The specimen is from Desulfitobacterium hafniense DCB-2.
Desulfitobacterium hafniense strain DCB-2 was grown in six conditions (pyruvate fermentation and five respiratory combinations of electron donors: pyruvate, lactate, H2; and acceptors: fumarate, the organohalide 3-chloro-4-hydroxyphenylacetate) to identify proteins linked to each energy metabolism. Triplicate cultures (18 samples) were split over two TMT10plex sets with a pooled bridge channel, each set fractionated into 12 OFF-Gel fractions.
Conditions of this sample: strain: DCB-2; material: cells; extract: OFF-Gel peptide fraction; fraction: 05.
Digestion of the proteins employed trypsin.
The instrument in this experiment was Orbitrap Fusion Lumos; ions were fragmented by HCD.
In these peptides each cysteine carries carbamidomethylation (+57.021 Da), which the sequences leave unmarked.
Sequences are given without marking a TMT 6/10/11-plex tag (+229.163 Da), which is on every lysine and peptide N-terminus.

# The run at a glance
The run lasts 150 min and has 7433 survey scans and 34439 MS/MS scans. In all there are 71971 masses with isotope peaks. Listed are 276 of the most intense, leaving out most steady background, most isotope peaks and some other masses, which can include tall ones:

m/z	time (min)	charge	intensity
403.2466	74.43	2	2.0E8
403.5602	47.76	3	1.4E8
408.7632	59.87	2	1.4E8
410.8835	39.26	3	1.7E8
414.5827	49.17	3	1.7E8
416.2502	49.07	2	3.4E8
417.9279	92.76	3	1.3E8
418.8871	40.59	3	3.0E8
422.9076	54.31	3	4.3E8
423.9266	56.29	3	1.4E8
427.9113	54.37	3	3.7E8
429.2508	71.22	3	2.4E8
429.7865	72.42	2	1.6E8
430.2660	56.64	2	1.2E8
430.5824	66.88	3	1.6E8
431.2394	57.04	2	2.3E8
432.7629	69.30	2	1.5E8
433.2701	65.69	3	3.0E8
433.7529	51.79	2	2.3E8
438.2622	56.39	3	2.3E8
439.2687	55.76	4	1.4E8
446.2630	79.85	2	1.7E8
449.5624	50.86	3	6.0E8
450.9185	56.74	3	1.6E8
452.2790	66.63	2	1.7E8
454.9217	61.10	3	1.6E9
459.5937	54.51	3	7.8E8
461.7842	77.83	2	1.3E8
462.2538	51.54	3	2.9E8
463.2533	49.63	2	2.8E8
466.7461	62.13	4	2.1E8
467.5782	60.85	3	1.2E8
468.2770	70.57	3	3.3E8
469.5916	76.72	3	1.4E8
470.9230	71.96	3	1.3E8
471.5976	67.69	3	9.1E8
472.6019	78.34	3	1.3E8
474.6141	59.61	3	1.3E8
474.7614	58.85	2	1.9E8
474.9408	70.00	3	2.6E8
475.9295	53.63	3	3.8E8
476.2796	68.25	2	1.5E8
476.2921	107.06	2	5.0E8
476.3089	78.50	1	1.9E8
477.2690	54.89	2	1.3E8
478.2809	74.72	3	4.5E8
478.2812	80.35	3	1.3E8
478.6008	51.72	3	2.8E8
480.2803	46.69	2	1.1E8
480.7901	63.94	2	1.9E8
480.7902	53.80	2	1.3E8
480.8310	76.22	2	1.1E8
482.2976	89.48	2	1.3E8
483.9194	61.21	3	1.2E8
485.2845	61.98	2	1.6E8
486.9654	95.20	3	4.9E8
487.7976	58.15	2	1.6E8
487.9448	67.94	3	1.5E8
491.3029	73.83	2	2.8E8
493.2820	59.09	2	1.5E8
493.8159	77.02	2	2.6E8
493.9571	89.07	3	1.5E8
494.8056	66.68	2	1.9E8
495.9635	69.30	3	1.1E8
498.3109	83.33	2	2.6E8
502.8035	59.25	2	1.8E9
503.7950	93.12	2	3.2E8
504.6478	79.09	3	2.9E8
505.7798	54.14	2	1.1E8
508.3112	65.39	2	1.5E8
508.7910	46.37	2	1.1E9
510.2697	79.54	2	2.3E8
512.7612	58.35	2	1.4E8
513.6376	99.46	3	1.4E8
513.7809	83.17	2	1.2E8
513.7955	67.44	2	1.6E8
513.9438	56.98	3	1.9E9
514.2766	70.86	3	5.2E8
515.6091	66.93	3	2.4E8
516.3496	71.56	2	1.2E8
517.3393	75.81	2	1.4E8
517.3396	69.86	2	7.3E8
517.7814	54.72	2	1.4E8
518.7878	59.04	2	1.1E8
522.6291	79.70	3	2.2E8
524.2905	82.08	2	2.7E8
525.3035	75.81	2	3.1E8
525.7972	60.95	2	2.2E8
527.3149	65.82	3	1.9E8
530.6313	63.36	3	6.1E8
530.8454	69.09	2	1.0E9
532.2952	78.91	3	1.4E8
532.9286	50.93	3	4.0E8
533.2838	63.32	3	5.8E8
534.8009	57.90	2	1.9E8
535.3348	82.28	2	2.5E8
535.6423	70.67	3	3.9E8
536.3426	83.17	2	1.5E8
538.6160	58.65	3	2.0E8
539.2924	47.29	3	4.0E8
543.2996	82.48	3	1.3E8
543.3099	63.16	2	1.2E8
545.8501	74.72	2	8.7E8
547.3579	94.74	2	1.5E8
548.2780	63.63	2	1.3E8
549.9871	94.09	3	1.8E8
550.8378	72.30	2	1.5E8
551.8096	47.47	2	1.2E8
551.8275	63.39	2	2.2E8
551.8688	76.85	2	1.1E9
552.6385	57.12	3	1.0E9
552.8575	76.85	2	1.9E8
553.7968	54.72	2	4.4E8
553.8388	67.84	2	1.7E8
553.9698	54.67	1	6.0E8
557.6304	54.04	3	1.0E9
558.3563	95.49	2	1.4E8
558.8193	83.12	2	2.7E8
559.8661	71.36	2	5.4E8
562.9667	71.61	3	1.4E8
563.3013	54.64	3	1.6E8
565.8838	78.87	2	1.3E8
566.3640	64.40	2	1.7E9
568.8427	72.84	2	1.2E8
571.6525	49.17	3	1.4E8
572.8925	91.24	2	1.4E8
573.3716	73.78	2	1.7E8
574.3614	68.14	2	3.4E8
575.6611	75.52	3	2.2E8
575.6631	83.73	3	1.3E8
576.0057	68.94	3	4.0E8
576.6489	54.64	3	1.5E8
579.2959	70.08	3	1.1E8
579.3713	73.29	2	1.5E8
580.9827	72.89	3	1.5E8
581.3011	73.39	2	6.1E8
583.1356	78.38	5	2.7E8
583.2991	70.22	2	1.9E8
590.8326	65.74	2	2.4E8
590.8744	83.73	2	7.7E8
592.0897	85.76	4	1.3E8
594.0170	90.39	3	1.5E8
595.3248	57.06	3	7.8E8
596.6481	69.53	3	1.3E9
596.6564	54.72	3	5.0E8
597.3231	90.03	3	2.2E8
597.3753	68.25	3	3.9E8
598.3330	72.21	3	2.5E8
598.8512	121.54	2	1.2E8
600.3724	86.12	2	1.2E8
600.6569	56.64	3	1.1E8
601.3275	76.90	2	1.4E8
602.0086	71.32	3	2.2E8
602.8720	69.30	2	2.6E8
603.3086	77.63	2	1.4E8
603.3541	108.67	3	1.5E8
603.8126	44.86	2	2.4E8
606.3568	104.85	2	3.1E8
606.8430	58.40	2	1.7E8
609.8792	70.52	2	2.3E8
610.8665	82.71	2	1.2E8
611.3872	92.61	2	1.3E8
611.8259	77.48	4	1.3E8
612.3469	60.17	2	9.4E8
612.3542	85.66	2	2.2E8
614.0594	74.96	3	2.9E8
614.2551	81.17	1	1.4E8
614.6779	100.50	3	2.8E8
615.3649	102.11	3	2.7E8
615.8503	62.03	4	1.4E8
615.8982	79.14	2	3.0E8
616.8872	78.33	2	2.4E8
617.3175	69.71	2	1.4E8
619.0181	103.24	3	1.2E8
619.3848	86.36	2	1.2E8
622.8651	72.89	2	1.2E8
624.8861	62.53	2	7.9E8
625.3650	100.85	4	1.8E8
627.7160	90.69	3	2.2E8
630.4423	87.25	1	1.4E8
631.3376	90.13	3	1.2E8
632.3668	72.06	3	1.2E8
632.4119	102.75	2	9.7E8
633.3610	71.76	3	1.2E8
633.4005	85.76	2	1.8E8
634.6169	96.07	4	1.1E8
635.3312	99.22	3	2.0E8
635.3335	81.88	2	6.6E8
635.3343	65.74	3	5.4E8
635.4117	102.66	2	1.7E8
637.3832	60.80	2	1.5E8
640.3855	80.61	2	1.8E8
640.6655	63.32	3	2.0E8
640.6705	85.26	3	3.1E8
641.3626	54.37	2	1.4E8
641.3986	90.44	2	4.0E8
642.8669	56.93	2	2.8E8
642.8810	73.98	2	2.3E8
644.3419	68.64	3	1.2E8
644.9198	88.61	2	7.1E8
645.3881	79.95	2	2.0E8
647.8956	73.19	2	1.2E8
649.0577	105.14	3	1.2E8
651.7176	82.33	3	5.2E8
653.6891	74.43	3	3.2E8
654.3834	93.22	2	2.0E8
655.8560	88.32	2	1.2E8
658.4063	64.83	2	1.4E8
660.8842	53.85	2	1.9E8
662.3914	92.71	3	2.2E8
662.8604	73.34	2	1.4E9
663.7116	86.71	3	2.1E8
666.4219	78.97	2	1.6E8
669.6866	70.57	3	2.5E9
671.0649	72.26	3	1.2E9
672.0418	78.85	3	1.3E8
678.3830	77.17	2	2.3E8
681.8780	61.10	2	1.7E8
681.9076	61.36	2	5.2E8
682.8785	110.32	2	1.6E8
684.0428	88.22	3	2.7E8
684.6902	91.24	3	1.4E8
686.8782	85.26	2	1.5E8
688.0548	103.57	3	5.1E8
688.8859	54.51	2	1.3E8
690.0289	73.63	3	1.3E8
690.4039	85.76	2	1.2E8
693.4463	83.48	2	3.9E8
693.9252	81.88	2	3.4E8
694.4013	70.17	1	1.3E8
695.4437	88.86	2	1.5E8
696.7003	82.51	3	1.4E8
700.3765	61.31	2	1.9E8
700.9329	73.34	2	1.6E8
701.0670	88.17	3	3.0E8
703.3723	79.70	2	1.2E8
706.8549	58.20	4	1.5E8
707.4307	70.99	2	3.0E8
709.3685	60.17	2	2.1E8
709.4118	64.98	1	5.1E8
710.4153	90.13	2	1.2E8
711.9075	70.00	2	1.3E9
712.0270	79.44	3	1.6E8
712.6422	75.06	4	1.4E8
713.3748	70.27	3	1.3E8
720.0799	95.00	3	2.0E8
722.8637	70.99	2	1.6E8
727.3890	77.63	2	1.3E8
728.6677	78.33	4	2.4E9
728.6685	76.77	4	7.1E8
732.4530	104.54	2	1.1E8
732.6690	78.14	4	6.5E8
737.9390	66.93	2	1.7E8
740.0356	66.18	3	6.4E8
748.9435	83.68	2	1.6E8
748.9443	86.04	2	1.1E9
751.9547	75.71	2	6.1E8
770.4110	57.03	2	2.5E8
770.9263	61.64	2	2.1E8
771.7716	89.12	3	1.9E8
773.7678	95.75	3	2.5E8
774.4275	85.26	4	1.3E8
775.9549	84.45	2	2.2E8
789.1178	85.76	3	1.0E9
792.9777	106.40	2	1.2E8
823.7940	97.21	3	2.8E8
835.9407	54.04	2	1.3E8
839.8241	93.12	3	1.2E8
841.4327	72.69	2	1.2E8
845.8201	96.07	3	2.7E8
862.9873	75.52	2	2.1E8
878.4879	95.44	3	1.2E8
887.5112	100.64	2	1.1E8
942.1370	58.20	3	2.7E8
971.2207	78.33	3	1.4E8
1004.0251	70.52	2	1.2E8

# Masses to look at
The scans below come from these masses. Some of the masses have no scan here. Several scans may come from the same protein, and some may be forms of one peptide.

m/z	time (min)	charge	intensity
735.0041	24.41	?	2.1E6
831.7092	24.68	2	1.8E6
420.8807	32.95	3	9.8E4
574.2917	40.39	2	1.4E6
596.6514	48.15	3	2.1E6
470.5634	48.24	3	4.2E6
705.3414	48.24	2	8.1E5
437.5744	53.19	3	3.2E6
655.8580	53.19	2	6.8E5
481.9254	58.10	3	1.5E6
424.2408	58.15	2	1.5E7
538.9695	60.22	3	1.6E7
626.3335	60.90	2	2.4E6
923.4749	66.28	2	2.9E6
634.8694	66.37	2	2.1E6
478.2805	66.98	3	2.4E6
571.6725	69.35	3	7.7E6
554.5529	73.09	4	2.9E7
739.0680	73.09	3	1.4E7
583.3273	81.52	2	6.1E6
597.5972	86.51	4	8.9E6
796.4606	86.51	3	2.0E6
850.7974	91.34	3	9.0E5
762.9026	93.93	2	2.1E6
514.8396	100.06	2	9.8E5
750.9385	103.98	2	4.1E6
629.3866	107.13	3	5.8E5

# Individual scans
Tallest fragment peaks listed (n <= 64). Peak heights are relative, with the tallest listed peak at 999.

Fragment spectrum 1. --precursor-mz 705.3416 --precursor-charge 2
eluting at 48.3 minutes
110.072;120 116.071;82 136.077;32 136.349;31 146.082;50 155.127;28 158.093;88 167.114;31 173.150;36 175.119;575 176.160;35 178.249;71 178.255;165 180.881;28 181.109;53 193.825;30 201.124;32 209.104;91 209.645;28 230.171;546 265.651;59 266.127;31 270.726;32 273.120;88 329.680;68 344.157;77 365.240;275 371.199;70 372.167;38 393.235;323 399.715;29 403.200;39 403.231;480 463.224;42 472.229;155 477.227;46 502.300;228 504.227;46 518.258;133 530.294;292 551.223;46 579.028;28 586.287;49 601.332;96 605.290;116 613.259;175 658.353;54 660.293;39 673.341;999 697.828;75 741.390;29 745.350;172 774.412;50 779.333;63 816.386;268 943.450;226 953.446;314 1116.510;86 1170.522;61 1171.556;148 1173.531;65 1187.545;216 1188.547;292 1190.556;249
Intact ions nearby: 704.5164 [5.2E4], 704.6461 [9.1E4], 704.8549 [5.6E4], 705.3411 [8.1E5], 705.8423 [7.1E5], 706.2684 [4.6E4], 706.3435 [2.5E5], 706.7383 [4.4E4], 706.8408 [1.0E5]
Fragment ions: imm. H (110.072), imm. Y (136.077), y1-NH3 (158.093), y1 (175.119), cleaved tag (230.171), HAG internal (266.127), y2-NH3 (273.120), a1 (365.240), b1 (393.235), b5^2+ (403.200), y3 (403.231), a2 (502.300), b7^2+ (504.227), y4 (518.258), b2 (530.294), b3 (601.332), y5 (605.290), b4 (658.353), precursor-CH4SO^2+ (673.341), b5-CH4SO (741.390), y7-CH4SO (745.350), y8-CH4SO (816.386), b7-CH4SO (943.450), y9-CH4SO (953.446), b9-CH4SO (1171.556)
Candidate peptides: {"YHAGM[Oxidation]SDLDR": "99%"}
Source protein: DNA helicase RecQ (Dhaf_2928, B8FYM8)

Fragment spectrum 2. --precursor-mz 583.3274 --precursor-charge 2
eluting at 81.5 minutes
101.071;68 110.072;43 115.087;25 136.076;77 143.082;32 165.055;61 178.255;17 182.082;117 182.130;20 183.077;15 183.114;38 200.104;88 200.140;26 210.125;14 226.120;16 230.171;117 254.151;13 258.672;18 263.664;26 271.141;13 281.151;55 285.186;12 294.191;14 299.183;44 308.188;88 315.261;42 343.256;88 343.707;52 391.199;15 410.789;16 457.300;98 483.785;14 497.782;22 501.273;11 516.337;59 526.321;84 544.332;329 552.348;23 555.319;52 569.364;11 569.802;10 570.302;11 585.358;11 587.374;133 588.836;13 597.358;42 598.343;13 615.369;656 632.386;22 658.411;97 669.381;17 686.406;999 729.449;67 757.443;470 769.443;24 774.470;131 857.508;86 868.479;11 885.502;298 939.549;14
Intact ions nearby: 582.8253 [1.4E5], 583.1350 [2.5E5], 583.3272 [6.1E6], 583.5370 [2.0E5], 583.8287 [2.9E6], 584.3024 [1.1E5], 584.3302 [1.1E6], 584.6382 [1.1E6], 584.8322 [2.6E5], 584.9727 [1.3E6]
Fragment ions: nothing assigned
Candidate peptides: unassigned

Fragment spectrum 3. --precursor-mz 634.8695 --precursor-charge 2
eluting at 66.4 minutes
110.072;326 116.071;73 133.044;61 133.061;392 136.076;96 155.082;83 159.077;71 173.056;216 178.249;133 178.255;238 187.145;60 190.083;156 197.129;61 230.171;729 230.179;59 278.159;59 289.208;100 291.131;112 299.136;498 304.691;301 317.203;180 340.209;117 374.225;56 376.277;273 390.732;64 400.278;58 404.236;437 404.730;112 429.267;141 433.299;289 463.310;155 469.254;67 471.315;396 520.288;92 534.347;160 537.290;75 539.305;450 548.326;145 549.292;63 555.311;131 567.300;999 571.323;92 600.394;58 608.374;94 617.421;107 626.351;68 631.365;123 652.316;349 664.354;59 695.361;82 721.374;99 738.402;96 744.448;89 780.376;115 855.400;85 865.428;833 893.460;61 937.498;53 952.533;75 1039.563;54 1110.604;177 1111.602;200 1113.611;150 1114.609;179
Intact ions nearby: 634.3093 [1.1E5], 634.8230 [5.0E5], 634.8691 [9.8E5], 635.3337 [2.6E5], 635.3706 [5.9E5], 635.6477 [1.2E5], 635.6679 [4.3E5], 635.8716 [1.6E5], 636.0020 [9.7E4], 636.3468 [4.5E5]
Fragment ions: imm. Y (136.076), cleaved tag (230.171), a1 (289.208), b1 (317.203), b2 (374.225), y1 (376.277), b3 (537.290), y3-NH3 (600.394), y3 (617.421), precursor-NH3^2+ (626.351), b4 (652.316), b5 (780.376), b6 (893.460), y6 (952.533)
Candidate peptides: {"SGYDQLK": "90%"}
Source protein: Uncharacterized protein (Dhaf_2923, B8FYM3)

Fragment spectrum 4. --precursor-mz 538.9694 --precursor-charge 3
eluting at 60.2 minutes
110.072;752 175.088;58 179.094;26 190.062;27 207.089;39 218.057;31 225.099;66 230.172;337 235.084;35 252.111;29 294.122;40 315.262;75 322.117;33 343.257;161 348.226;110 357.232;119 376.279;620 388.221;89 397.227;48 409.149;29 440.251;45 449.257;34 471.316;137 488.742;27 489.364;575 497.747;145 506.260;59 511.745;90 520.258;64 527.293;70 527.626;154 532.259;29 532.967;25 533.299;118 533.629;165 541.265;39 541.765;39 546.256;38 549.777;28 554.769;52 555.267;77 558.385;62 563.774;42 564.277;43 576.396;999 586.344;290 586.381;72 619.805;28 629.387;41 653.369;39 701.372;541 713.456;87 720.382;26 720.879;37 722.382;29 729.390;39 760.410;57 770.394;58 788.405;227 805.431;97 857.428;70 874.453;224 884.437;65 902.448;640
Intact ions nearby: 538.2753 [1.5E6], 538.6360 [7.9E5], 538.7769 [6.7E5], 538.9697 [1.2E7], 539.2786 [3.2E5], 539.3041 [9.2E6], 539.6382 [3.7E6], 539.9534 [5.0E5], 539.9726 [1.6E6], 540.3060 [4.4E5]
Fragment ions: imm. H (110.072), HS-H2O internal (207.089), HS internal (225.099), cleaved tag (230.172), NH internal (252.111), a1 (315.262), b1 (343.257), y4-H2O^2+ (348.226), y4^2+ (357.232), y1 (376.279), y6-NH3^2+ (449.257), b2 (471.316), y2 (489.364), b7-NH3^2+ (511.745), b7^2+ (520.258), precursor-H2O^3+ (532.967), precursor-NH3^3+ (533.299), precursor-NH3^3+ iso1 (533.629), b8-H2O^2+ (554.769), y3-H2O (558.385), b8^2+ (563.774), b8^2+ iso1 (564.277), y3 (576.396), b3 (586.344), b4 (701.372), y4 (713.456), a5 (760.410), b5-H2O (770.394), b5 (788.405), a6 (874.453), b6-H2O (884.437), b6 (902.448)
Candidate peptides: {"LQDDSNHSIK": "99%"}
Source protein: Methyl-accepting chemotaxis sensory transducer with Cache sensor (Dhaf_3478, B8FQ35)

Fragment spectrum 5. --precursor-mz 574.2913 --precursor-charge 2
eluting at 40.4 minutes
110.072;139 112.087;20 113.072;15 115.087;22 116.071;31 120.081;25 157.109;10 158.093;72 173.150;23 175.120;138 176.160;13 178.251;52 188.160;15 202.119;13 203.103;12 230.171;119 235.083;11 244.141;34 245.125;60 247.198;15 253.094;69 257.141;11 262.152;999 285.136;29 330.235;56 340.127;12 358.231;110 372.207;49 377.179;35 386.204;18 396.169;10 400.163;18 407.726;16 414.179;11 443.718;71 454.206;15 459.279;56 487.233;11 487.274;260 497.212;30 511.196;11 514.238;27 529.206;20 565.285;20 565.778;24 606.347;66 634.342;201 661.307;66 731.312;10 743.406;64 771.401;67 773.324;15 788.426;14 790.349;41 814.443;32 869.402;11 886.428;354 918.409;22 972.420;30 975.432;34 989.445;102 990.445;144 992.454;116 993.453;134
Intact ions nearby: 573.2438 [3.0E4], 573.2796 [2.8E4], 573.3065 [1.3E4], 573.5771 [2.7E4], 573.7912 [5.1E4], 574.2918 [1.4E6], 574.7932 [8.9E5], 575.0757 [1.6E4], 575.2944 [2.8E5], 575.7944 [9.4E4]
Fragment ions: imm. H (110.072), imm. R-NH3 (112.087), imm. F (120.081), y1-H2O (157.109), y1-NH3 (158.093), y1 (175.120), cleaved tag (230.171), y2-H2O (244.141), y2-NH3 (245.125), HD internal (253.094), FH-CO internal (257.141), y2 (262.152), FH internal (285.136), a1 (330.235), HDS internal (340.127), b1 (358.231), y3 (377.179), b4^2+ (386.204), EFH-H2O internal (396.169), FHD internal (400.163), EFH internal (414.179), b5^2+ (443.718), a2 (459.279), b6^2+ (487.233), b2 (487.274), y4-NH3 (497.212), y4 (514.238), EFHD internal (529.206), precursor-H2O^2+ (565.285), precursor-NH3^2+ (565.778), a3 (606.347), b3 (634.342), y5 (661.307), a4 (743.406), b4 (771.401), y6-NH3 (773.324), y6 (790.349), b5-NH3 (869.402), b5 (886.428)
Candidate peptides: {"QEFHDSR": "99%"}
Source protein: Uncharacterized protein (Dhaf_2923, B8FYM3)

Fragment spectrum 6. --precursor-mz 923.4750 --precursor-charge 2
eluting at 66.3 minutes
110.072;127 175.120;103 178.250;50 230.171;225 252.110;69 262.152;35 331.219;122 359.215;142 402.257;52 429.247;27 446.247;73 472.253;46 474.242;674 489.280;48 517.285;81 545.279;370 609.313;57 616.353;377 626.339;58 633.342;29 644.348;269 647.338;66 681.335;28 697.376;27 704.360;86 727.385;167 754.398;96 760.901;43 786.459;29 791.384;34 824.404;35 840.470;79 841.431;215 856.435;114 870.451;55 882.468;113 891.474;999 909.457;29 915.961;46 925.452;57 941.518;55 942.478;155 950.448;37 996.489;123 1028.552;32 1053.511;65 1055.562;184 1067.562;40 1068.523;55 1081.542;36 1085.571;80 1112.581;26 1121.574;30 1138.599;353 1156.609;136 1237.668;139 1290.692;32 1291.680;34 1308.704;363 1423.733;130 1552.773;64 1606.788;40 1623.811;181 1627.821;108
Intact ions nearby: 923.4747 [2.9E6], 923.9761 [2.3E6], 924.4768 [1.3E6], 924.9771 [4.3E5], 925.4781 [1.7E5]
Fragment ions: imm. H (110.072), y1 (175.120), cleaved tag (230.171), y2 (262.152), a1 (331.219), b1 (359.215), a2 (446.247), y4-NH3 (472.253), b2 (474.242), y4 (489.280), a3 (517.285), b3 (545.279), y5-NH3 (609.313), a4 (616.353), y5 (626.339), b4 (644.348), y6 (697.376), b5-CH4SO (727.385), y7 (754.398), b5 (791.384), y8-NH3 (824.404), b6-CH4SO (840.470), y8 (841.431), precursor-CH4SO^2+ (891.474), y9-NH3 (925.452), b7-CH4SO (941.518), y9 (942.478), b8-CH4SO (1028.552), y10 (1055.562), b9-CH4SO (1085.571), y11-CH4SO (1138.599), b10-CH4SO (1156.609), y12-CH4SO (1237.668), y13-CH4SO (1308.704), y14-CH4SO (1423.733)
Candidate peptides: {"EDAVM[Oxidation]LTSGAHNLSR": "99%"}
Source protein: Beta-lactamase domain protein (Dhaf_3607, B8FQT7)

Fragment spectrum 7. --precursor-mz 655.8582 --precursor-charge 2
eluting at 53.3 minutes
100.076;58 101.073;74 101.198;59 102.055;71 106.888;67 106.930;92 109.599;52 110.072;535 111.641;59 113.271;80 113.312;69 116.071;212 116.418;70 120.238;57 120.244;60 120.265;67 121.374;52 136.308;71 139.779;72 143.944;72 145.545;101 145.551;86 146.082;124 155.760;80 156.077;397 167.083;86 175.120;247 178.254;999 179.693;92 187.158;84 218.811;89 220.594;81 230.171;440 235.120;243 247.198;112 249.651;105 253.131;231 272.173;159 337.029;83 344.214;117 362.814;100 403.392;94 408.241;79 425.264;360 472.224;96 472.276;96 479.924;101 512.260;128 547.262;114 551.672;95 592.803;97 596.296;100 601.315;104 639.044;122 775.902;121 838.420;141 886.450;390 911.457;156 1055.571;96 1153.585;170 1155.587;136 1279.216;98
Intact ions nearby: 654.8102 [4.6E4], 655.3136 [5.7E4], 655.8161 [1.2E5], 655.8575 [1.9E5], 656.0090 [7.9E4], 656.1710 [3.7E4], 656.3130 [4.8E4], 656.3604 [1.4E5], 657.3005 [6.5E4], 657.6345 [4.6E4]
Fragment ions: imm. E (102.055), imm. H (110.072), y1 (175.120), cleaved tag (230.171), b1 (344.214), y3-NH3 (408.241), y3 (425.264), b2 (472.276), b7^2+ (512.260), b3 (601.315), b6 (886.450)
Candidate peptides: {"NQELGDHLR": "95%"}
Source protein: Methyl-accepting chemotaxis sensory transducer with Cache sensor (Dhaf_3478, B8FQ35)

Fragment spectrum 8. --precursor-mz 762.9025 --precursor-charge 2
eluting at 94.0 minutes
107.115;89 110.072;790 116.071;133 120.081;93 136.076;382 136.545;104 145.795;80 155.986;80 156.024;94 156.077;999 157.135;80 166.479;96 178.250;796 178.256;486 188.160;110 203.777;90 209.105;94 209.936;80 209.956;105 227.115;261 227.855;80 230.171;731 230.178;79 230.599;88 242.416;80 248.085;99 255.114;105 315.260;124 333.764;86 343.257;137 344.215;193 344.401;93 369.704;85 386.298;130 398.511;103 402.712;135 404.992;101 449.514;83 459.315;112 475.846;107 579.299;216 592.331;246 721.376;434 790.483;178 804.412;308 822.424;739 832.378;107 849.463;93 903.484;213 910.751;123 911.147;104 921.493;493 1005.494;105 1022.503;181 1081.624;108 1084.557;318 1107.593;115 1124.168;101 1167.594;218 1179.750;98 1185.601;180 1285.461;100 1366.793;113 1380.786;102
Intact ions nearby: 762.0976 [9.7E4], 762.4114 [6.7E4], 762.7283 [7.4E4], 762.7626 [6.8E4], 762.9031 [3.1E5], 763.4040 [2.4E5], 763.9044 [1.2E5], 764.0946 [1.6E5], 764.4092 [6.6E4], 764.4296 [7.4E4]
Fragment ions: imm. H (110.072), imm. F (120.081), imm. Y (136.076), y1 (156.077), y2-H2O (209.105), y2 (227.115), cleaved tag (230.171), b1 (344.215), b3 (592.331), b4 (721.376), b5 (822.424), b6-H2O (903.484), b6 (921.493), b7 (1084.557), b8-H2O (1167.594), b8 (1185.601)
Candidate peptides: {"NFTETVYTLAH": "99%"}
Source protein: Pentapeptide repeat protein (Dhaf_4656, B8FXQ2)

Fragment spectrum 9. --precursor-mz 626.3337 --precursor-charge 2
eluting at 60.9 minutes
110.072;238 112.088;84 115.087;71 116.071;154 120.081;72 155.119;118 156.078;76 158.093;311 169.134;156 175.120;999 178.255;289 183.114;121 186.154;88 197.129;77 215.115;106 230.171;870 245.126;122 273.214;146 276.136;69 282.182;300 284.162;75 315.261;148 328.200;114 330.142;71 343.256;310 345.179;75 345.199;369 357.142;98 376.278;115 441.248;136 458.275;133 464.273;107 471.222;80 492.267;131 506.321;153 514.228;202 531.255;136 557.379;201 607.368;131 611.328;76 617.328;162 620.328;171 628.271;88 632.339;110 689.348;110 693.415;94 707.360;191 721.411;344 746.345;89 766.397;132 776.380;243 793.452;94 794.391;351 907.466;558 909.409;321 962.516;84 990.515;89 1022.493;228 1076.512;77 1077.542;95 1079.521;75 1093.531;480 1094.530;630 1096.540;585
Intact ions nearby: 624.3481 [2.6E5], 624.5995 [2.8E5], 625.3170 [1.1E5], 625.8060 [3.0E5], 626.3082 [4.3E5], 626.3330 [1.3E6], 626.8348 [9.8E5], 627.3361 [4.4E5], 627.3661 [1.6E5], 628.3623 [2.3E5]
Fragment ions: imm. R-NH3 (112.088), imm. F (120.081), y1-NH3 (158.093), y1 (175.120), cleaved tag (230.171), y2-NH3 (245.126), SPV internal (284.162), b1 (345.199), y4-NH3 (441.248), y4 (458.275), a2 (464.273), b2 (492.267), precursor-H2O^2+ (617.328), b3 (620.328), y6 (632.339), b4-H2O (689.348), b4 (707.360), a5 (766.397), b5-H2O (776.380), b5 (794.391), y8 (907.466), a7 (962.516), b7 (990.515), b8 (1077.542)
Candidate peptides: {"DFQSSPVSR": "99%"}
Source protein: Transport permease protein (Dhaf_3239, B8G1K5)

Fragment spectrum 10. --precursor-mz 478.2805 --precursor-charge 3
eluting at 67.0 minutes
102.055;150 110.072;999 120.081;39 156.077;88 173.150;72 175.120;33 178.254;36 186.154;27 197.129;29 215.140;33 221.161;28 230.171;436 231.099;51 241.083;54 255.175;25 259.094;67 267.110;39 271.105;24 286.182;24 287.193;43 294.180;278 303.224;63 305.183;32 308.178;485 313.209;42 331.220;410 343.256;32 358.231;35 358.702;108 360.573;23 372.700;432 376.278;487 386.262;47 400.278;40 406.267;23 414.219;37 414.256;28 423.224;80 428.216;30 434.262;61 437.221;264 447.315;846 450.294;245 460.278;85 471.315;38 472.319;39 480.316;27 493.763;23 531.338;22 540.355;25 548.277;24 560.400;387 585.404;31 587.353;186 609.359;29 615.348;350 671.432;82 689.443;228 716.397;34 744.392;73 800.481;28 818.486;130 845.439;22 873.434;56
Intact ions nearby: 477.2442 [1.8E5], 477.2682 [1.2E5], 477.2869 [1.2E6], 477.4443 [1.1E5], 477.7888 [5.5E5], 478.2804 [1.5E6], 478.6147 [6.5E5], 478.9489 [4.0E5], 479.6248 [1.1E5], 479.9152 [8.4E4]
Fragment ions: imm. E (102.055), imm. H (110.072), imm. F (120.081), cleaved tag (230.171), EE-CO internal (231.099), EE-H2O internal (241.083), EE internal (259.094), HE internal (267.110), a1 (303.224), b3^2+ (308.178), b1 (331.220), b4^2+ (372.700), y1 (376.278), b5-H2O^2+ (428.216), b5^2+ (437.221), y2 (447.315), a2 (450.294), b2-H2O (460.278), b6^2+ (493.763), y3 (560.400), a3 (587.353), b3 (615.348), y4-H2O (671.432), y4 (689.443), a4 (716.397), b4 (744.392), y5-H2O (800.481), y5 (818.486), a5 (845.439), b5 (873.434)
Candidate peptides: {"TFHEELAK": "99%"}
Source protein: Formate C-acetyltransferase (Dhaf_0366, B8G1R0)

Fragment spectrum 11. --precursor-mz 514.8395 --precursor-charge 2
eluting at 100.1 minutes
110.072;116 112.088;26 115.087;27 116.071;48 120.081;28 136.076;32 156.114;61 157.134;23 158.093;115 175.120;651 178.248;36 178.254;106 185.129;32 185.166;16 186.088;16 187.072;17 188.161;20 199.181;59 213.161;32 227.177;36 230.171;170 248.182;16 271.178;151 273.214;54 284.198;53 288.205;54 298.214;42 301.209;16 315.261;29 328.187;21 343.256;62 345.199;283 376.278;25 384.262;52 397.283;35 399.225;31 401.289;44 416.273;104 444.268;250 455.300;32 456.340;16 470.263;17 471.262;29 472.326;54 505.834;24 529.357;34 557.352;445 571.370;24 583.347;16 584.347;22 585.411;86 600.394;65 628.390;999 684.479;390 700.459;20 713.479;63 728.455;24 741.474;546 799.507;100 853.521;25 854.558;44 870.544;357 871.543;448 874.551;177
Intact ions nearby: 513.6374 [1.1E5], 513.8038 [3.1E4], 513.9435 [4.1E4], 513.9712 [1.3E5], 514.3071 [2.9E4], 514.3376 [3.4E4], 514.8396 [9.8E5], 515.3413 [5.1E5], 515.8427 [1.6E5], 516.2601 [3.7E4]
Fragment ions: imm. R-NH3 (112.088), LA-CO internal (157.134), y1-NH3 (158.093), y1 (175.120), LA internal (185.129), VL-CO internal (185.166), LI-CO internal (199.181), VL internal (213.161), LI internal (227.177), cleaved tag (230.171), y2-NH3 (271.178), VLA internal (284.198), y2 (288.205), LAL internal (298.214), b1 (345.199), y3-NH3 (384.262), VLAL internal (397.283), y3 (401.289), a2 (416.273), b2 (444.268), y4-NH3 (455.300), y4 (472.326), precursor-H2O^2+ (505.834), a3 (529.357), b3 (557.352), y5 (585.411), a4 (600.394), b4 (628.390), y6 (684.479), a5 (713.479), b5 (741.474), b6 (854.558)
Candidate peptides: {"DVLALIR": "99%"}
Source protein: UDP-N-acetylenolpyruvoylglucosamine reductase (murB, B8FT55)

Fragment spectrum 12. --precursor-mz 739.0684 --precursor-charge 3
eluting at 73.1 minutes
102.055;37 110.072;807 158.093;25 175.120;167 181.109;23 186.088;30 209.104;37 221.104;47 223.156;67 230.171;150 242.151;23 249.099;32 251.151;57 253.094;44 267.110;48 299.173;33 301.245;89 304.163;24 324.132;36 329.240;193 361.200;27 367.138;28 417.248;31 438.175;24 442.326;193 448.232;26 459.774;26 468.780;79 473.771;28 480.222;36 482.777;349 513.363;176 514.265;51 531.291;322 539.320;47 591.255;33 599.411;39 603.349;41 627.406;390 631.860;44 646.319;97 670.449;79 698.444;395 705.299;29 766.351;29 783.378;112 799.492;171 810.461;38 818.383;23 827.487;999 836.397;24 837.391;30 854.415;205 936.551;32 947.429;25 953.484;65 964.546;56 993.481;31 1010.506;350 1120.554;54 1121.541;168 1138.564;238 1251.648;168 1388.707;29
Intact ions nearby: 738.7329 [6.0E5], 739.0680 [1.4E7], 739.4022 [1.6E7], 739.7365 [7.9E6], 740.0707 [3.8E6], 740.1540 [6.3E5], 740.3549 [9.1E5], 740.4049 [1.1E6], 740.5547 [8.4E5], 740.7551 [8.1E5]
Fragment ions: imm. E (102.055), imm. H (110.072), y1-NH3 (158.093), y1 (175.120), AH-CO internal (181.109), AN internal (186.088), AH internal (209.104), HL-CO internal (223.156), cleaved tag (230.171), LQ internal (242.151), EH-H2O internal (249.099), HL internal (251.151), HD internal (253.094), EH internal (267.110), IAN internal (299.173), a1 (301.245), y2 (304.163), AHD internal (324.132), b1 (329.240), HDN internal (367.138), y3 (417.248), AHDN internal (438.175), b2 (442.326), b7-H2O^2+ (473.771), HDNL internal (480.222), b7^2+ (482.777), b3 (513.363), y4-NH3 (514.265), y4 (531.291), b8^2+ (539.320), a4 (599.411), b9^2+ (603.349), b4 (627.406), b10^2+ (631.860), y5 (646.319), a5 (670.449), b5 (698.444), y6-NH3 (766.351), y6 (783.378), a6 (799.492), b6-NH3 (810.461), b6 (827.487), y7-NH3 (837.391), y7 (854.415), a7 (936.551), y8 (953.484), b7 (964.546), y9-NH3 (993.481), y9 (1010.506), y10-H2O (1120.554), y10-NH3 (1121.541), y10 (1138.564), y11 (1251.648), y12 (1388.707)
Candidate peptides: {"VIANAEHLQGVAHDNLER": "99%"}
Source protein: Initiation-control protein YabA (Dhaf_0063, B8FY27)

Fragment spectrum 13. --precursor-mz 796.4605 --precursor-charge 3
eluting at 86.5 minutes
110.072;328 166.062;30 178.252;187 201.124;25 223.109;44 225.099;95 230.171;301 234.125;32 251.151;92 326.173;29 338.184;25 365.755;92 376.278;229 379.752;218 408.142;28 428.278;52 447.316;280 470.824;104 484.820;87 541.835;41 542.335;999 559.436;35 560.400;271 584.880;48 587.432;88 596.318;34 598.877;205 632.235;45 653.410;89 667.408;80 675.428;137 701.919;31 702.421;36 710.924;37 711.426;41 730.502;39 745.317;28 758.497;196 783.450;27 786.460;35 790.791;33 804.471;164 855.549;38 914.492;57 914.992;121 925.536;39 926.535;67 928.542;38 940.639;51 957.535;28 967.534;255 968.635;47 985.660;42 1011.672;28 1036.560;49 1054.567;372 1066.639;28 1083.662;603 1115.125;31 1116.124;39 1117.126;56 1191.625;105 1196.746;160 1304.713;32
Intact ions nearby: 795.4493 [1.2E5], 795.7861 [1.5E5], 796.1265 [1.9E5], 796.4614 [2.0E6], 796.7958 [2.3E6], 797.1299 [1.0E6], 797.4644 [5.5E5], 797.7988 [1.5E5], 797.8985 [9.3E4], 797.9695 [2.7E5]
Fragment ions: imm. H (110.072), HS internal (225.099), cleaved tag (230.171), LH internal (251.151), PLD internal (326.173), LHS internal (338.184), y1 (376.278), b3^2+ (379.752), YED internal (408.142), b4^2+ (428.278), y2 (447.316), b5^2+ (484.820), b6^2+ (542.335), a1 (559.436), y3 (560.400), b1 (587.432), y8^2+ (596.318), b7^2+ (598.877), b8^2+ (667.408), y4 (675.428), b9-H2O^2+ (701.919), b9-H2O^2+ iso1 (702.421), b9^2+ (710.924), b9^2+ iso1 (711.426), a3 (730.502), b3 (758.497), b10-H2O^2+ (783.450), y5-H2O (786.460), precursor-NH3^3+ (790.791), y5 (804.471), b4 (855.549), b12^2+ (914.492), b12^2+ iso1 (914.992), a5 (940.639), y6 (967.534), b5 (968.635), y7-H2O (1036.560), y7 (1054.567), b6-NH3 (1066.639), b6 (1083.662), y8 (1191.625), b7 (1196.746), y9 (1304.713)
Candidate peptides: {"KGNPLDLHSYEDIAK": "99%"}
Source protein: Ectoine/hydroxyectoine ABC transporter solute-binding protein (Dhaf_0746, B8FW24)

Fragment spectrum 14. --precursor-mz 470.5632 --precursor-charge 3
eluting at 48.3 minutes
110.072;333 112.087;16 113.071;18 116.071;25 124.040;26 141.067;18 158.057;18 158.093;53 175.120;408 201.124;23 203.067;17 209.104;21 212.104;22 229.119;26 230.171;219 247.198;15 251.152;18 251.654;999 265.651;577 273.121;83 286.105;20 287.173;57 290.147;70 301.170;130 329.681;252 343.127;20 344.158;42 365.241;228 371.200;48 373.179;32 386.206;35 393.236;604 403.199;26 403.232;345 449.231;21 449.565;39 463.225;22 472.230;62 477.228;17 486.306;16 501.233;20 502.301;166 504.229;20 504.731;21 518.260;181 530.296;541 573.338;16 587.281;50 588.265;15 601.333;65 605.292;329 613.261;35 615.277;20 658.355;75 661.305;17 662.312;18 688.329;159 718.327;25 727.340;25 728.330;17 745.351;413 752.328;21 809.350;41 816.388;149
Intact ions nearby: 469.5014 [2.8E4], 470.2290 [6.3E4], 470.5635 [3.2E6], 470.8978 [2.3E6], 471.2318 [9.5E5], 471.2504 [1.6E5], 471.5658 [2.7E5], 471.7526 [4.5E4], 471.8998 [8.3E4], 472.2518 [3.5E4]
Same neutral mass as scan 1, in a different charge state and at about the same time. Recurring here: that scan's b3, b4, b5^2+, b7^2+, y1, y3, y4 and y5.
Fragment ions: imm. H (110.072), imm. R-NH3 (112.087), y1-NH3 (158.093), y1 (175.120), DL-CO internal (201.124), SD internal (203.067), HA internal (209.104), DL internal (229.119), cleaved tag (230.171), b2^2+ (265.651), y2-NH3 (273.121), y2 (290.147), b3^2+ (301.170), b4^2+ (329.681), a1 (365.241), y3-NH3 (386.206), b1 (393.236), b5^2+ (403.199), y3 (403.232), precursor-CH4SO^3+ (449.231), y4-NH3 (501.233), a2 (502.301), b7^2+ (504.229), b7^2+ iso1 (504.731), y4 (518.260), b2 (530.296), a3 (573.338), y5-H2O (587.281), y5-NH3 (588.265), b3 (601.333), y5 (605.292), b4 (658.355), y6-CH4SO (688.329), y7-CH4SO (745.351), y6 (752.328), y7 (809.350), y8-CH4SO (816.388)
Candidate peptides: {"YHAGM[Oxidation]SDLDR": "99%"}
Source protein: DNA helicase RecQ (Dhaf_2928, B8FYM8)

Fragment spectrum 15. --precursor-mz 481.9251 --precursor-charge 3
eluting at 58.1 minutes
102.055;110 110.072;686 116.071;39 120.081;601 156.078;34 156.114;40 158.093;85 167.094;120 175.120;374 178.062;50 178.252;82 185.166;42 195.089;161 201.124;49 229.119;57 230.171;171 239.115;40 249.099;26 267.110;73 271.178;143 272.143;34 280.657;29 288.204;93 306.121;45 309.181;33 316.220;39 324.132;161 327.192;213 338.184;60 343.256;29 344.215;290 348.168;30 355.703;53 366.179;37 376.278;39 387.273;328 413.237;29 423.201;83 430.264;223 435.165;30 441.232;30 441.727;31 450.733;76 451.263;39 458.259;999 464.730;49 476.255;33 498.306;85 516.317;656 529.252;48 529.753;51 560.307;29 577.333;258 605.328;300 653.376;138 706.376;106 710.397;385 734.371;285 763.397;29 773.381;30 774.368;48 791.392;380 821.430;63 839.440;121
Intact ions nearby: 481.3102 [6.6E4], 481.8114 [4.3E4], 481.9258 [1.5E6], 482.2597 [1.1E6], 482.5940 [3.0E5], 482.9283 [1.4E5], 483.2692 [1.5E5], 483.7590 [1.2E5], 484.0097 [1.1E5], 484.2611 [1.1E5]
Fragment ions: imm. E (102.055), imm. H (110.072), imm. F (120.081), y1-NH3 (158.093), GH-CO internal (167.094), y1 (175.120), GH internal (195.089), EV-CO internal (201.124), EV internal (229.119), cleaved tag (230.171), HE-CO internal (239.115), HE-H2O internal (249.099), HE internal (267.110), y2-NH3 (271.178), y2 (288.204), EGH-H2O internal (306.121), a1 (316.220), EGH internal (324.132), y5^2+ (327.192), b1 (344.215), HEV-H2O internal (348.168), y6^2+ (355.703), HEV internal (366.179), y3 (387.273), GHEV internal (423.201), a2 (430.264), b2-NH3 (441.232), b2 (458.259), b6^2+ (464.730), precursor-NH3^3+ (476.255), y4-H2O (498.306), y4 (516.317), b7^2+ (529.252), b7^2+ iso1 (529.753), a3 (577.333), b3 (605.328), y5 (653.376), a4 (706.376), y6 (710.397), b4 (734.371), a5 (763.397), b5-H2O (773.381), b5-NH3 (774.368), b5 (791.392), y7-H2O (821.430), y7 (839.440)
Candidate peptides: {"NNFEGHEVIR": "99%"}
Source protein: Formate C-acetyltransferase (Dhaf_0366, B8G1R0)

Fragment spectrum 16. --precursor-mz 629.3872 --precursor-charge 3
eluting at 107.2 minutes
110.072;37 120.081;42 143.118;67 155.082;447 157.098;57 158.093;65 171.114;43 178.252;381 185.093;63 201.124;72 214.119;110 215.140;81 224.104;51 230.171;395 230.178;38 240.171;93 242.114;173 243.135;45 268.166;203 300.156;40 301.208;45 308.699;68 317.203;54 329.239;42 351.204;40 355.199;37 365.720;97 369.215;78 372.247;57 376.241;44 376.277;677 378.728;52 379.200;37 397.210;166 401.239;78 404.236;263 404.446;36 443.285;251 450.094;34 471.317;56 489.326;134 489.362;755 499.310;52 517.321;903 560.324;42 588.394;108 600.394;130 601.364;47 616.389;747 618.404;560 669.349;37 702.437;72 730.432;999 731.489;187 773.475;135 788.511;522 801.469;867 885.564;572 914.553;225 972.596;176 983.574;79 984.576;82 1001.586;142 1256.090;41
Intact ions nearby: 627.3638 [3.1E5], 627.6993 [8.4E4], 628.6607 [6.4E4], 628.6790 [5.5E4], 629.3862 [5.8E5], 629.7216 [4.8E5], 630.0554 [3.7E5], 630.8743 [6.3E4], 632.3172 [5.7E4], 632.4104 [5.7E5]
Fragment ions: GL-CO internal (143.118), PG internal (155.082), SP-CO internal (157.098), GL internal (171.114), SP internal (185.093), SL internal (201.124), VN internal (214.119), LE-CO internal (215.140), SPG-H2O internal (224.104), cleaved tag (230.171), SPG internal (242.114), LE internal (243.135), PGL internal (268.166), GLE internal (300.156), b1 (317.203), LSPG internal (355.199), ALSP internal (369.215), a2 (376.241), y1 (376.277), PGLE internal (397.210), b2 (404.236), y6^2+ (443.285), a3 (489.326), y2 (489.362), b3-H2O (499.310), b3 (517.321), a4 (588.394), y3-H2O (600.394), b4 (616.389), y3 (618.404), a5 (702.437), b5 (730.432), y4 (731.489), a6 (773.475), y5 (788.511), b6 (801.469), y6 (885.564), b7 (914.553), y7 (972.596), b8-H2O (983.574), b8-H2O iso1 (984.576), b8 (1001.586)
Candidate peptides: {"SSLVNALSPGLELK": "99%"}
Source protein: Small ribosomal subunit biogenesis GTPase RsgA (rsgA, B8FS71)

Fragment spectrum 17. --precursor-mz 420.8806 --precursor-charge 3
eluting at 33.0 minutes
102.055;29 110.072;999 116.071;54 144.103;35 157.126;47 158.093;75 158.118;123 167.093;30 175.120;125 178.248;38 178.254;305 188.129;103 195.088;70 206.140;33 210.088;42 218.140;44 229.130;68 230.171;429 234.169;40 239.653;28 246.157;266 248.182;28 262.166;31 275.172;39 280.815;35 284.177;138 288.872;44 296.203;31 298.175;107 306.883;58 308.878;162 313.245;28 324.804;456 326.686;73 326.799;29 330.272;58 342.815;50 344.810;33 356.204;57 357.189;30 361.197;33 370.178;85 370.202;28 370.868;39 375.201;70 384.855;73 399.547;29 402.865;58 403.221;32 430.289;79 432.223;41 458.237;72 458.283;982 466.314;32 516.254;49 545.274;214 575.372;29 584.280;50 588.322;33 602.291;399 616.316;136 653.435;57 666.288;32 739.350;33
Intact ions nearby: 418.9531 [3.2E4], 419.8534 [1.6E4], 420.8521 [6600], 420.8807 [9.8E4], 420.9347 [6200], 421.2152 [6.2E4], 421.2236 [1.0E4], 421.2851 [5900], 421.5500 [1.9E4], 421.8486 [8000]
Fragment ions: nothing assigned
Candidate peptides: no peptide assigned

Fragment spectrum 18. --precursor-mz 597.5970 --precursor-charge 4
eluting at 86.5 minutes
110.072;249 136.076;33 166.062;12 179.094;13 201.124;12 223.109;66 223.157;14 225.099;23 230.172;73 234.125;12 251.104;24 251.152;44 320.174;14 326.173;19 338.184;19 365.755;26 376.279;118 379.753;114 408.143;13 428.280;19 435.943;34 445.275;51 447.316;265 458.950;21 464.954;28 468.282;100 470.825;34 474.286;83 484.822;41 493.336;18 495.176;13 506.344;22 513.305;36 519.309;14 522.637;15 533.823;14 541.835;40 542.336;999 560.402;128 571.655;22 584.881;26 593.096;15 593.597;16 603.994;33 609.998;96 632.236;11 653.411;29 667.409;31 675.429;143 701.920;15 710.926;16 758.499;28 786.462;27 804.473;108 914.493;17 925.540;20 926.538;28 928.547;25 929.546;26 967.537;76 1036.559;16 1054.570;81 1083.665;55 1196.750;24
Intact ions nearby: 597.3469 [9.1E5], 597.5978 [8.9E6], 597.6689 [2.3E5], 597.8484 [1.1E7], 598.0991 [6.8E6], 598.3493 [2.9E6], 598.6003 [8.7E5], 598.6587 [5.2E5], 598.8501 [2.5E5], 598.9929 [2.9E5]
The same neutral mass as scan 13, in a different charge state and at about the same time. Shared peaks include that scan's b12^2+, y1, y2, y3, y4, y5, y6 and y7.
Fragment ions: imm. H (110.072), imm. Y (136.076), SY-CO internal (223.109), LH-CO internal (223.157), HS internal (225.099), cleaved tag (230.172), SY internal (251.104), LH internal (251.152), LHS-H2O internal (320.174), PLD internal (326.173), LHS internal (338.184), y1 (376.279), b3^2+ (379.753), YED internal (408.143), b4^2+ (428.280), b8^3+ (445.275), y2 (447.316), b9^3+ (474.286), b5^2+ (484.822), SYED internal (495.176), b6-NH3^2+ (533.823), b6^2+ (542.336), y3 (560.402), b11^3+ (571.655), precursor-H2O^4+ (593.096), b12^3+ (609.998), b8^2+ (667.409), y4 (675.429), b9-H2O^2+ (701.920), b9^2+ (710.926), b3 (758.499), y5-H2O (786.462), y5 (804.473), b12^2+ (914.493), y6 (967.537), y7-H2O (1036.559), y7 (1054.570), b6 (1083.665), b7 (1196.750)
Candidate peptides: {"KGNPLDLHSYEDIAK": "99%"}
Source protein: Ectoine/hydroxyectoine ABC transporter solute-binding protein (Dhaf_0746, B8FW24)

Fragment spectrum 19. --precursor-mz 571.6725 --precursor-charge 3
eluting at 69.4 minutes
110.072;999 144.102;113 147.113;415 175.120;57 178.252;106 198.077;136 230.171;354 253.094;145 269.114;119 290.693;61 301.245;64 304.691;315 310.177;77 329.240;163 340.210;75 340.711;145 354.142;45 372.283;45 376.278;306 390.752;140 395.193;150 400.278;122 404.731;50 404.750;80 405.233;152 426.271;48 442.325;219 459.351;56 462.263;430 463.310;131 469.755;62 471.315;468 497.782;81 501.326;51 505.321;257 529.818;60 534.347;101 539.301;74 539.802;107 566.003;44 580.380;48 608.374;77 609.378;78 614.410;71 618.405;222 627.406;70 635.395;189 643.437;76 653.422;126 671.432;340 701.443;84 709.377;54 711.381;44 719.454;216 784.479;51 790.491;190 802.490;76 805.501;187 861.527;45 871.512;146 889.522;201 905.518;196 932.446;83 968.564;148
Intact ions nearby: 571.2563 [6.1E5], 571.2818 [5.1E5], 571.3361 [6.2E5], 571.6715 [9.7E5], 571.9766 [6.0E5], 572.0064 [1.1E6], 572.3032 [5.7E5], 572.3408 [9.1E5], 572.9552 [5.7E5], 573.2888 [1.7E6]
Fragment ions: imm. H (110.072), cleaved tag (230.171), HD internal (253.094), a1 (301.245), b1 (329.240), THD internal (354.142), y1 (376.278), b5^2+ (404.750), b2 (442.325), b6^2+ (462.263), b7^2+ (497.782), y2 (505.321), b8-H2O^2+ (539.301), y3 (618.405), a4 (643.437), b4-H2O (653.422), b4 (671.432), y4-H2O (701.443), y4 (719.454), y5 (790.491), y6 (905.518)
Candidate peptides: {"VIQTHDATLEK": "99%"}
Source protein: Flagellar basal body protein (Dhaf_4121, B8FTN8)

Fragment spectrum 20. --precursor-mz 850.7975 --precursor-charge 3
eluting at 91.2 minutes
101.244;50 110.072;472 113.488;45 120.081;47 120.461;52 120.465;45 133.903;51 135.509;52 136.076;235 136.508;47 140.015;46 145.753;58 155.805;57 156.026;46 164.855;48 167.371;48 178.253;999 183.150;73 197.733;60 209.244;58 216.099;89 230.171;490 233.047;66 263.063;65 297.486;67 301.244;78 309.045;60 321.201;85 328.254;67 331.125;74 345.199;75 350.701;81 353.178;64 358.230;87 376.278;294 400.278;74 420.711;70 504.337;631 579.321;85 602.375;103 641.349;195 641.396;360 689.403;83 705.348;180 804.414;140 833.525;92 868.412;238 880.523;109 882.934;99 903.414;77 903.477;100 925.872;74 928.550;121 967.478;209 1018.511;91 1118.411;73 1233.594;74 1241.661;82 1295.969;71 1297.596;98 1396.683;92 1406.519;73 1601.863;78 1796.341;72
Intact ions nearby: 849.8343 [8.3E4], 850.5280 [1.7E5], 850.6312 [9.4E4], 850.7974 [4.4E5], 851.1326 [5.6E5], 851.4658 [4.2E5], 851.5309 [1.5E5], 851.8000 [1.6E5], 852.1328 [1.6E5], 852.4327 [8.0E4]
Fragment ions: imm. H (110.072), imm. Y (136.076), cleaved tag (230.171), y4^2+ (321.201), DSQ internal (331.125), b1 (358.230), y1 (376.278), y3 (504.337), b4-CH4SO (641.349), y4 (641.396), b4 (705.348), b5-CH4SO (804.414), b5 (868.412), b6-CH4SO (903.477), y7 (928.550), b6 (967.478), b7-CH4SO (1018.511), b9-CH4SO (1233.594), b9 (1297.596)
Candidate peptides: {"QAM[Oxidation]EYVDSQVILSTVHGAK": "99%"}
Source protein: DNA 3'-5' helicase (Dhaf_0641, B8FV60)

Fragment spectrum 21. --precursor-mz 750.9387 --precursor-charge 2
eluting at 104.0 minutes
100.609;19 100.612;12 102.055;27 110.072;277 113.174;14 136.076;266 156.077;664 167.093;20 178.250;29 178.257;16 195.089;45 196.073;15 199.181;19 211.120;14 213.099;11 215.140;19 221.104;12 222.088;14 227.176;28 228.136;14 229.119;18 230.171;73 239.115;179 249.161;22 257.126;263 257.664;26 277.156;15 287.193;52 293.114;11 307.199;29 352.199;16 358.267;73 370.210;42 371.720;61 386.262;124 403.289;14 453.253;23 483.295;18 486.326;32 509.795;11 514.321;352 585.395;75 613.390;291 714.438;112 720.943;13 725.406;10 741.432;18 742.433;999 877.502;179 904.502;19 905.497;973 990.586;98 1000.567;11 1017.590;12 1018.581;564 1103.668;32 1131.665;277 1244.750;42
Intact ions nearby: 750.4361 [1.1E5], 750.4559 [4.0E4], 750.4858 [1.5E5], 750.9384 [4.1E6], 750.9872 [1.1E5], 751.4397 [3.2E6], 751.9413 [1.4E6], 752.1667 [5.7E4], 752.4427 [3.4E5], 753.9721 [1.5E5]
Fragment ions: imm. E (102.055), imm. H (110.072), imm. Y (136.076), y1 (156.077), IL-CO internal (199.181), LT internal (215.140), IL internal (227.176), VQ internal (228.136), VE internal (229.119), cleaved tag (230.171), y2-H2O (239.115), YI-CO internal (249.161), y2 (257.126), YI internal (277.156), b1 (287.193), EY internal (293.114), y3-H2O (352.199), a2 (358.267), y3 (370.210), b2 (386.262), y4 (483.295), a3 (486.326), b3 (514.321), a4 (585.395), b4 (613.390), a5 (714.438), b5-NH3 (725.406), y6-H2O (741.432), b5 (742.433), a6 (877.502), b6 (905.497), a7 (990.586), b7-H2O (1000.567), b7 (1018.581), a8 (1103.668), b8 (1131.665), b9 (1244.750)
Candidate peptides: {"GVQVEYILLTH": "99%"}
Source protein: Beta-lactamase domain protein (Dhaf_3607, B8FQT7)

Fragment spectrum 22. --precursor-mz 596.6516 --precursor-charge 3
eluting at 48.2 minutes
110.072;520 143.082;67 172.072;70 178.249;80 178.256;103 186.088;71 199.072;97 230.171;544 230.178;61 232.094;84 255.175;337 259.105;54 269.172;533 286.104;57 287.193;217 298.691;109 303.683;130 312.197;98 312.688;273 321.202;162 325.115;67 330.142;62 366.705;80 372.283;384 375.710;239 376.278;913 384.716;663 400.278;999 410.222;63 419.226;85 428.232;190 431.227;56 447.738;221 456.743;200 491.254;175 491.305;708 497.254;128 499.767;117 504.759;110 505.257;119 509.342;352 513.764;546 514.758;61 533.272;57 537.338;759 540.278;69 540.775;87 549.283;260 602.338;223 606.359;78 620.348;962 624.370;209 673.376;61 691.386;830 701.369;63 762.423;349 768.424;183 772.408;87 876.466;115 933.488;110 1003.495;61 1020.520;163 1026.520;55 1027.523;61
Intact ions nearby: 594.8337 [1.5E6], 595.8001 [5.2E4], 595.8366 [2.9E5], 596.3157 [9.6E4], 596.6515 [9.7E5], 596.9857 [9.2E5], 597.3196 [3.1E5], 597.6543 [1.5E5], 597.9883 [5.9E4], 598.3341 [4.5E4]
Fragment ions: nothing assigned
Candidate peptides: not identified

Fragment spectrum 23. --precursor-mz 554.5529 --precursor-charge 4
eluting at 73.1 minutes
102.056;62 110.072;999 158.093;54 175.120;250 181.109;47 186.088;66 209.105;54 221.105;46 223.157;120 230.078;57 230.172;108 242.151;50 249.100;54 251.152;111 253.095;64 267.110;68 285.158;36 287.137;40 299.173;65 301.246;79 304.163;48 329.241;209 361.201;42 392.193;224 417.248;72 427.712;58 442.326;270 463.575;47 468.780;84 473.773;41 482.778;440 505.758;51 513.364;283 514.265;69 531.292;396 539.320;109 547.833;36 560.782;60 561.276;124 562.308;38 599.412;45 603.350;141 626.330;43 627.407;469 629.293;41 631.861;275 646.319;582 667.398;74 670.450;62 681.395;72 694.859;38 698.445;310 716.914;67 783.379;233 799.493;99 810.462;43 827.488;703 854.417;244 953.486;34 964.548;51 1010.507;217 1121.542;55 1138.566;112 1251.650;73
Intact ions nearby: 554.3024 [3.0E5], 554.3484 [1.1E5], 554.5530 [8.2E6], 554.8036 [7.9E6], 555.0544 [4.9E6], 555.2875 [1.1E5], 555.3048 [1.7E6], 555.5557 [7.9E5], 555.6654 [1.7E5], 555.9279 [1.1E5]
Same neutral mass as scan 12, in a different charge state and at about the same time. The peaks in common include that scan's y4, y5, y6, y7, y8, y9, y10 and y11.
Fragment ions: imm. E (102.056), imm. H (110.072), y1-NH3 (158.093), y1 (175.120), AH-CO internal (181.109), AN internal (186.088), AH internal (209.105), HL-CO internal (223.157), DN internal (230.078), cleaved tag (230.172), LQ internal (242.151), EH-H2O internal (249.100), HL internal (251.152), HD internal (253.095), EH internal (267.110), QGV internal (285.158), y2-NH3 (287.137), IAN internal (299.173), a1 (301.246), y2 (304.163), b1 (329.241), y6^2+ (392.193), y3 (417.248), y7^2+ (427.712), b2 (442.326), y12^3+ (463.575), b7-H2O^2+ (473.773), b7^2+ (482.778), y9^2+ (505.758), b3 (513.364), y4-NH3 (514.265), y4 (531.292), b8^2+ (539.320), y10-H2O^2+ (560.782), y10-NH3^2+ (561.276), b14^3+ (562.308), a4 (599.412), b9^2+ (603.350), y11^2+ (626.330), b4 (627.407), y5-NH3 (629.293), b10^2+ (631.861), y5 (646.319), a5 (670.450), b11^2+ (681.395), y12^2+ (694.859), b5 (698.445), b12^2+ (716.914), y6 (783.379), a6 (799.493), b6-NH3 (810.462), b6 (827.488), y7 (854.417), y8 (953.486), b7 (964.548), y9 (1010.507), y10-NH3 (1121.542), y10 (1138.566), y11 (1251.650)
Candidate peptides: {"VIANAEHLQGVAHDNLER": "99%"}
Source protein: Initiation-control protein YabA (Dhaf_0063, B8FY27)

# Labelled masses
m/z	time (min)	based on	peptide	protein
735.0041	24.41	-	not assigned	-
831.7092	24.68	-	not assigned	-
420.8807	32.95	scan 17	not assigned	-
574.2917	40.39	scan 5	QEFHDSR	Uncharacterized protein (B8FYM3)
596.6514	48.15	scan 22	not assigned	-
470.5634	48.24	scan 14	YHAGM[Oxidation]SDLDR	DNA helicase RecQ (B8FYM8)
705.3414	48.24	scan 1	YHAGM[Oxidation]SDLDR	DNA helicase RecQ (B8FYM8)
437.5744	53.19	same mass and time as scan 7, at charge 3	NQELGDHLR	Methyl-accepting chemotaxis sensory transducer with Cache sensor (B8FQ35)
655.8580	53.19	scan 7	NQELGDHLR	Methyl-accepting chemotaxis sensory transducer with Cache sensor (B8FQ35)
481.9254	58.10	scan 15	NNFEGHEVIR	Formate C-acetyltransferase (B8G1R0)
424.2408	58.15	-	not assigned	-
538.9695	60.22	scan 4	LQDDSNHSIK	Methyl-accepting chemotaxis sensory transducer with Cache sensor (B8FQ35)
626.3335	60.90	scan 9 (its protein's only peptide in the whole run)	DFQSSPVSR	Transport permease protein (B8G1K5) (rests on one peptide)
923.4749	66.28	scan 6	EDAVM[Oxidation]LTSGAHNLSR	Beta-lactamase domain protein (B8FQT7)
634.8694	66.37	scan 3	SGYDQLK	Uncharacterized protein (B8FYM3)
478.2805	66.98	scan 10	TFHEELAK	Formate C-acetyltransferase (B8G1R0)
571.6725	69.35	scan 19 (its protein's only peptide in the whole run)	VIQTHDATLEK	Flagellar basal body protein (B8FTN8) (rests on one peptide)
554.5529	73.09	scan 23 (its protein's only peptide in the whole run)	VIANAEHLQGVAHDNLER	Initiation-control protein YabA (B8FY27) (rests on one peptide)
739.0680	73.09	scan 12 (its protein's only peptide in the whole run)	VIANAEHLQGVAHDNLER	Initiation-control protein YabA (B8FY27) (rests on one peptide)
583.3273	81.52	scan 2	not assigned	-
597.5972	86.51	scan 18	KGNPLDLHSYEDIAK	Ectoine/hydroxyectoine ABC transporter solute-binding protein (B8FW24)
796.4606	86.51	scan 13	KGNPLDLHSYEDIAK	Ectoine/hydroxyectoine ABC transporter solute-binding protein (B8FW24)
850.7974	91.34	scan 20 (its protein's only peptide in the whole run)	QAM[Oxidation]EYVDSQVILSTVHGAK	DNA 3'-5' helicase (B8FV60) (rests on one peptide)
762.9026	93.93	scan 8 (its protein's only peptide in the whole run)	NFTETVYTLAH	Pentapeptide repeat protein (B8FXQ2) (rests on one peptide)
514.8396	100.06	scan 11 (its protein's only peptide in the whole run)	DVLALIR	murB (rests on one peptide)
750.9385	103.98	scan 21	GVQVEYILLTH	Beta-lactamase domain protein (B8FQT7)
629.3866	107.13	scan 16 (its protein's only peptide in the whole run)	SSLVNALSPGLELK	rsgA (rests on one peptide)

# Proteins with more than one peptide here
- Scans 3 and 5: 2 peptides of Uncharacterized protein (Dhaf_2923, B8FYM3). These scans cover residues 32-38 and 197-203 of its 415 residues.
- Scans 4 and 7: 2 peptides of Methyl-accepting chemotaxis sensory transducer with Cache sensor (Dhaf_3478, B8FQ35). These scans cover residues 201-209 and 374-383 of its 594 residues.
- Scans 6 and 21: 2 peptides of Beta-lactamase domain protein (Dhaf_3607, B8FQT7). These scans cover residues 45-55 and 80-94 of its 205 residues.
- Scans 10 and 15: 2 peptides of Formate C-acetyltransferase (Dhaf_0366, B8G1R0). These scans cover residues 147-154 and 619-628 of its 825 residues.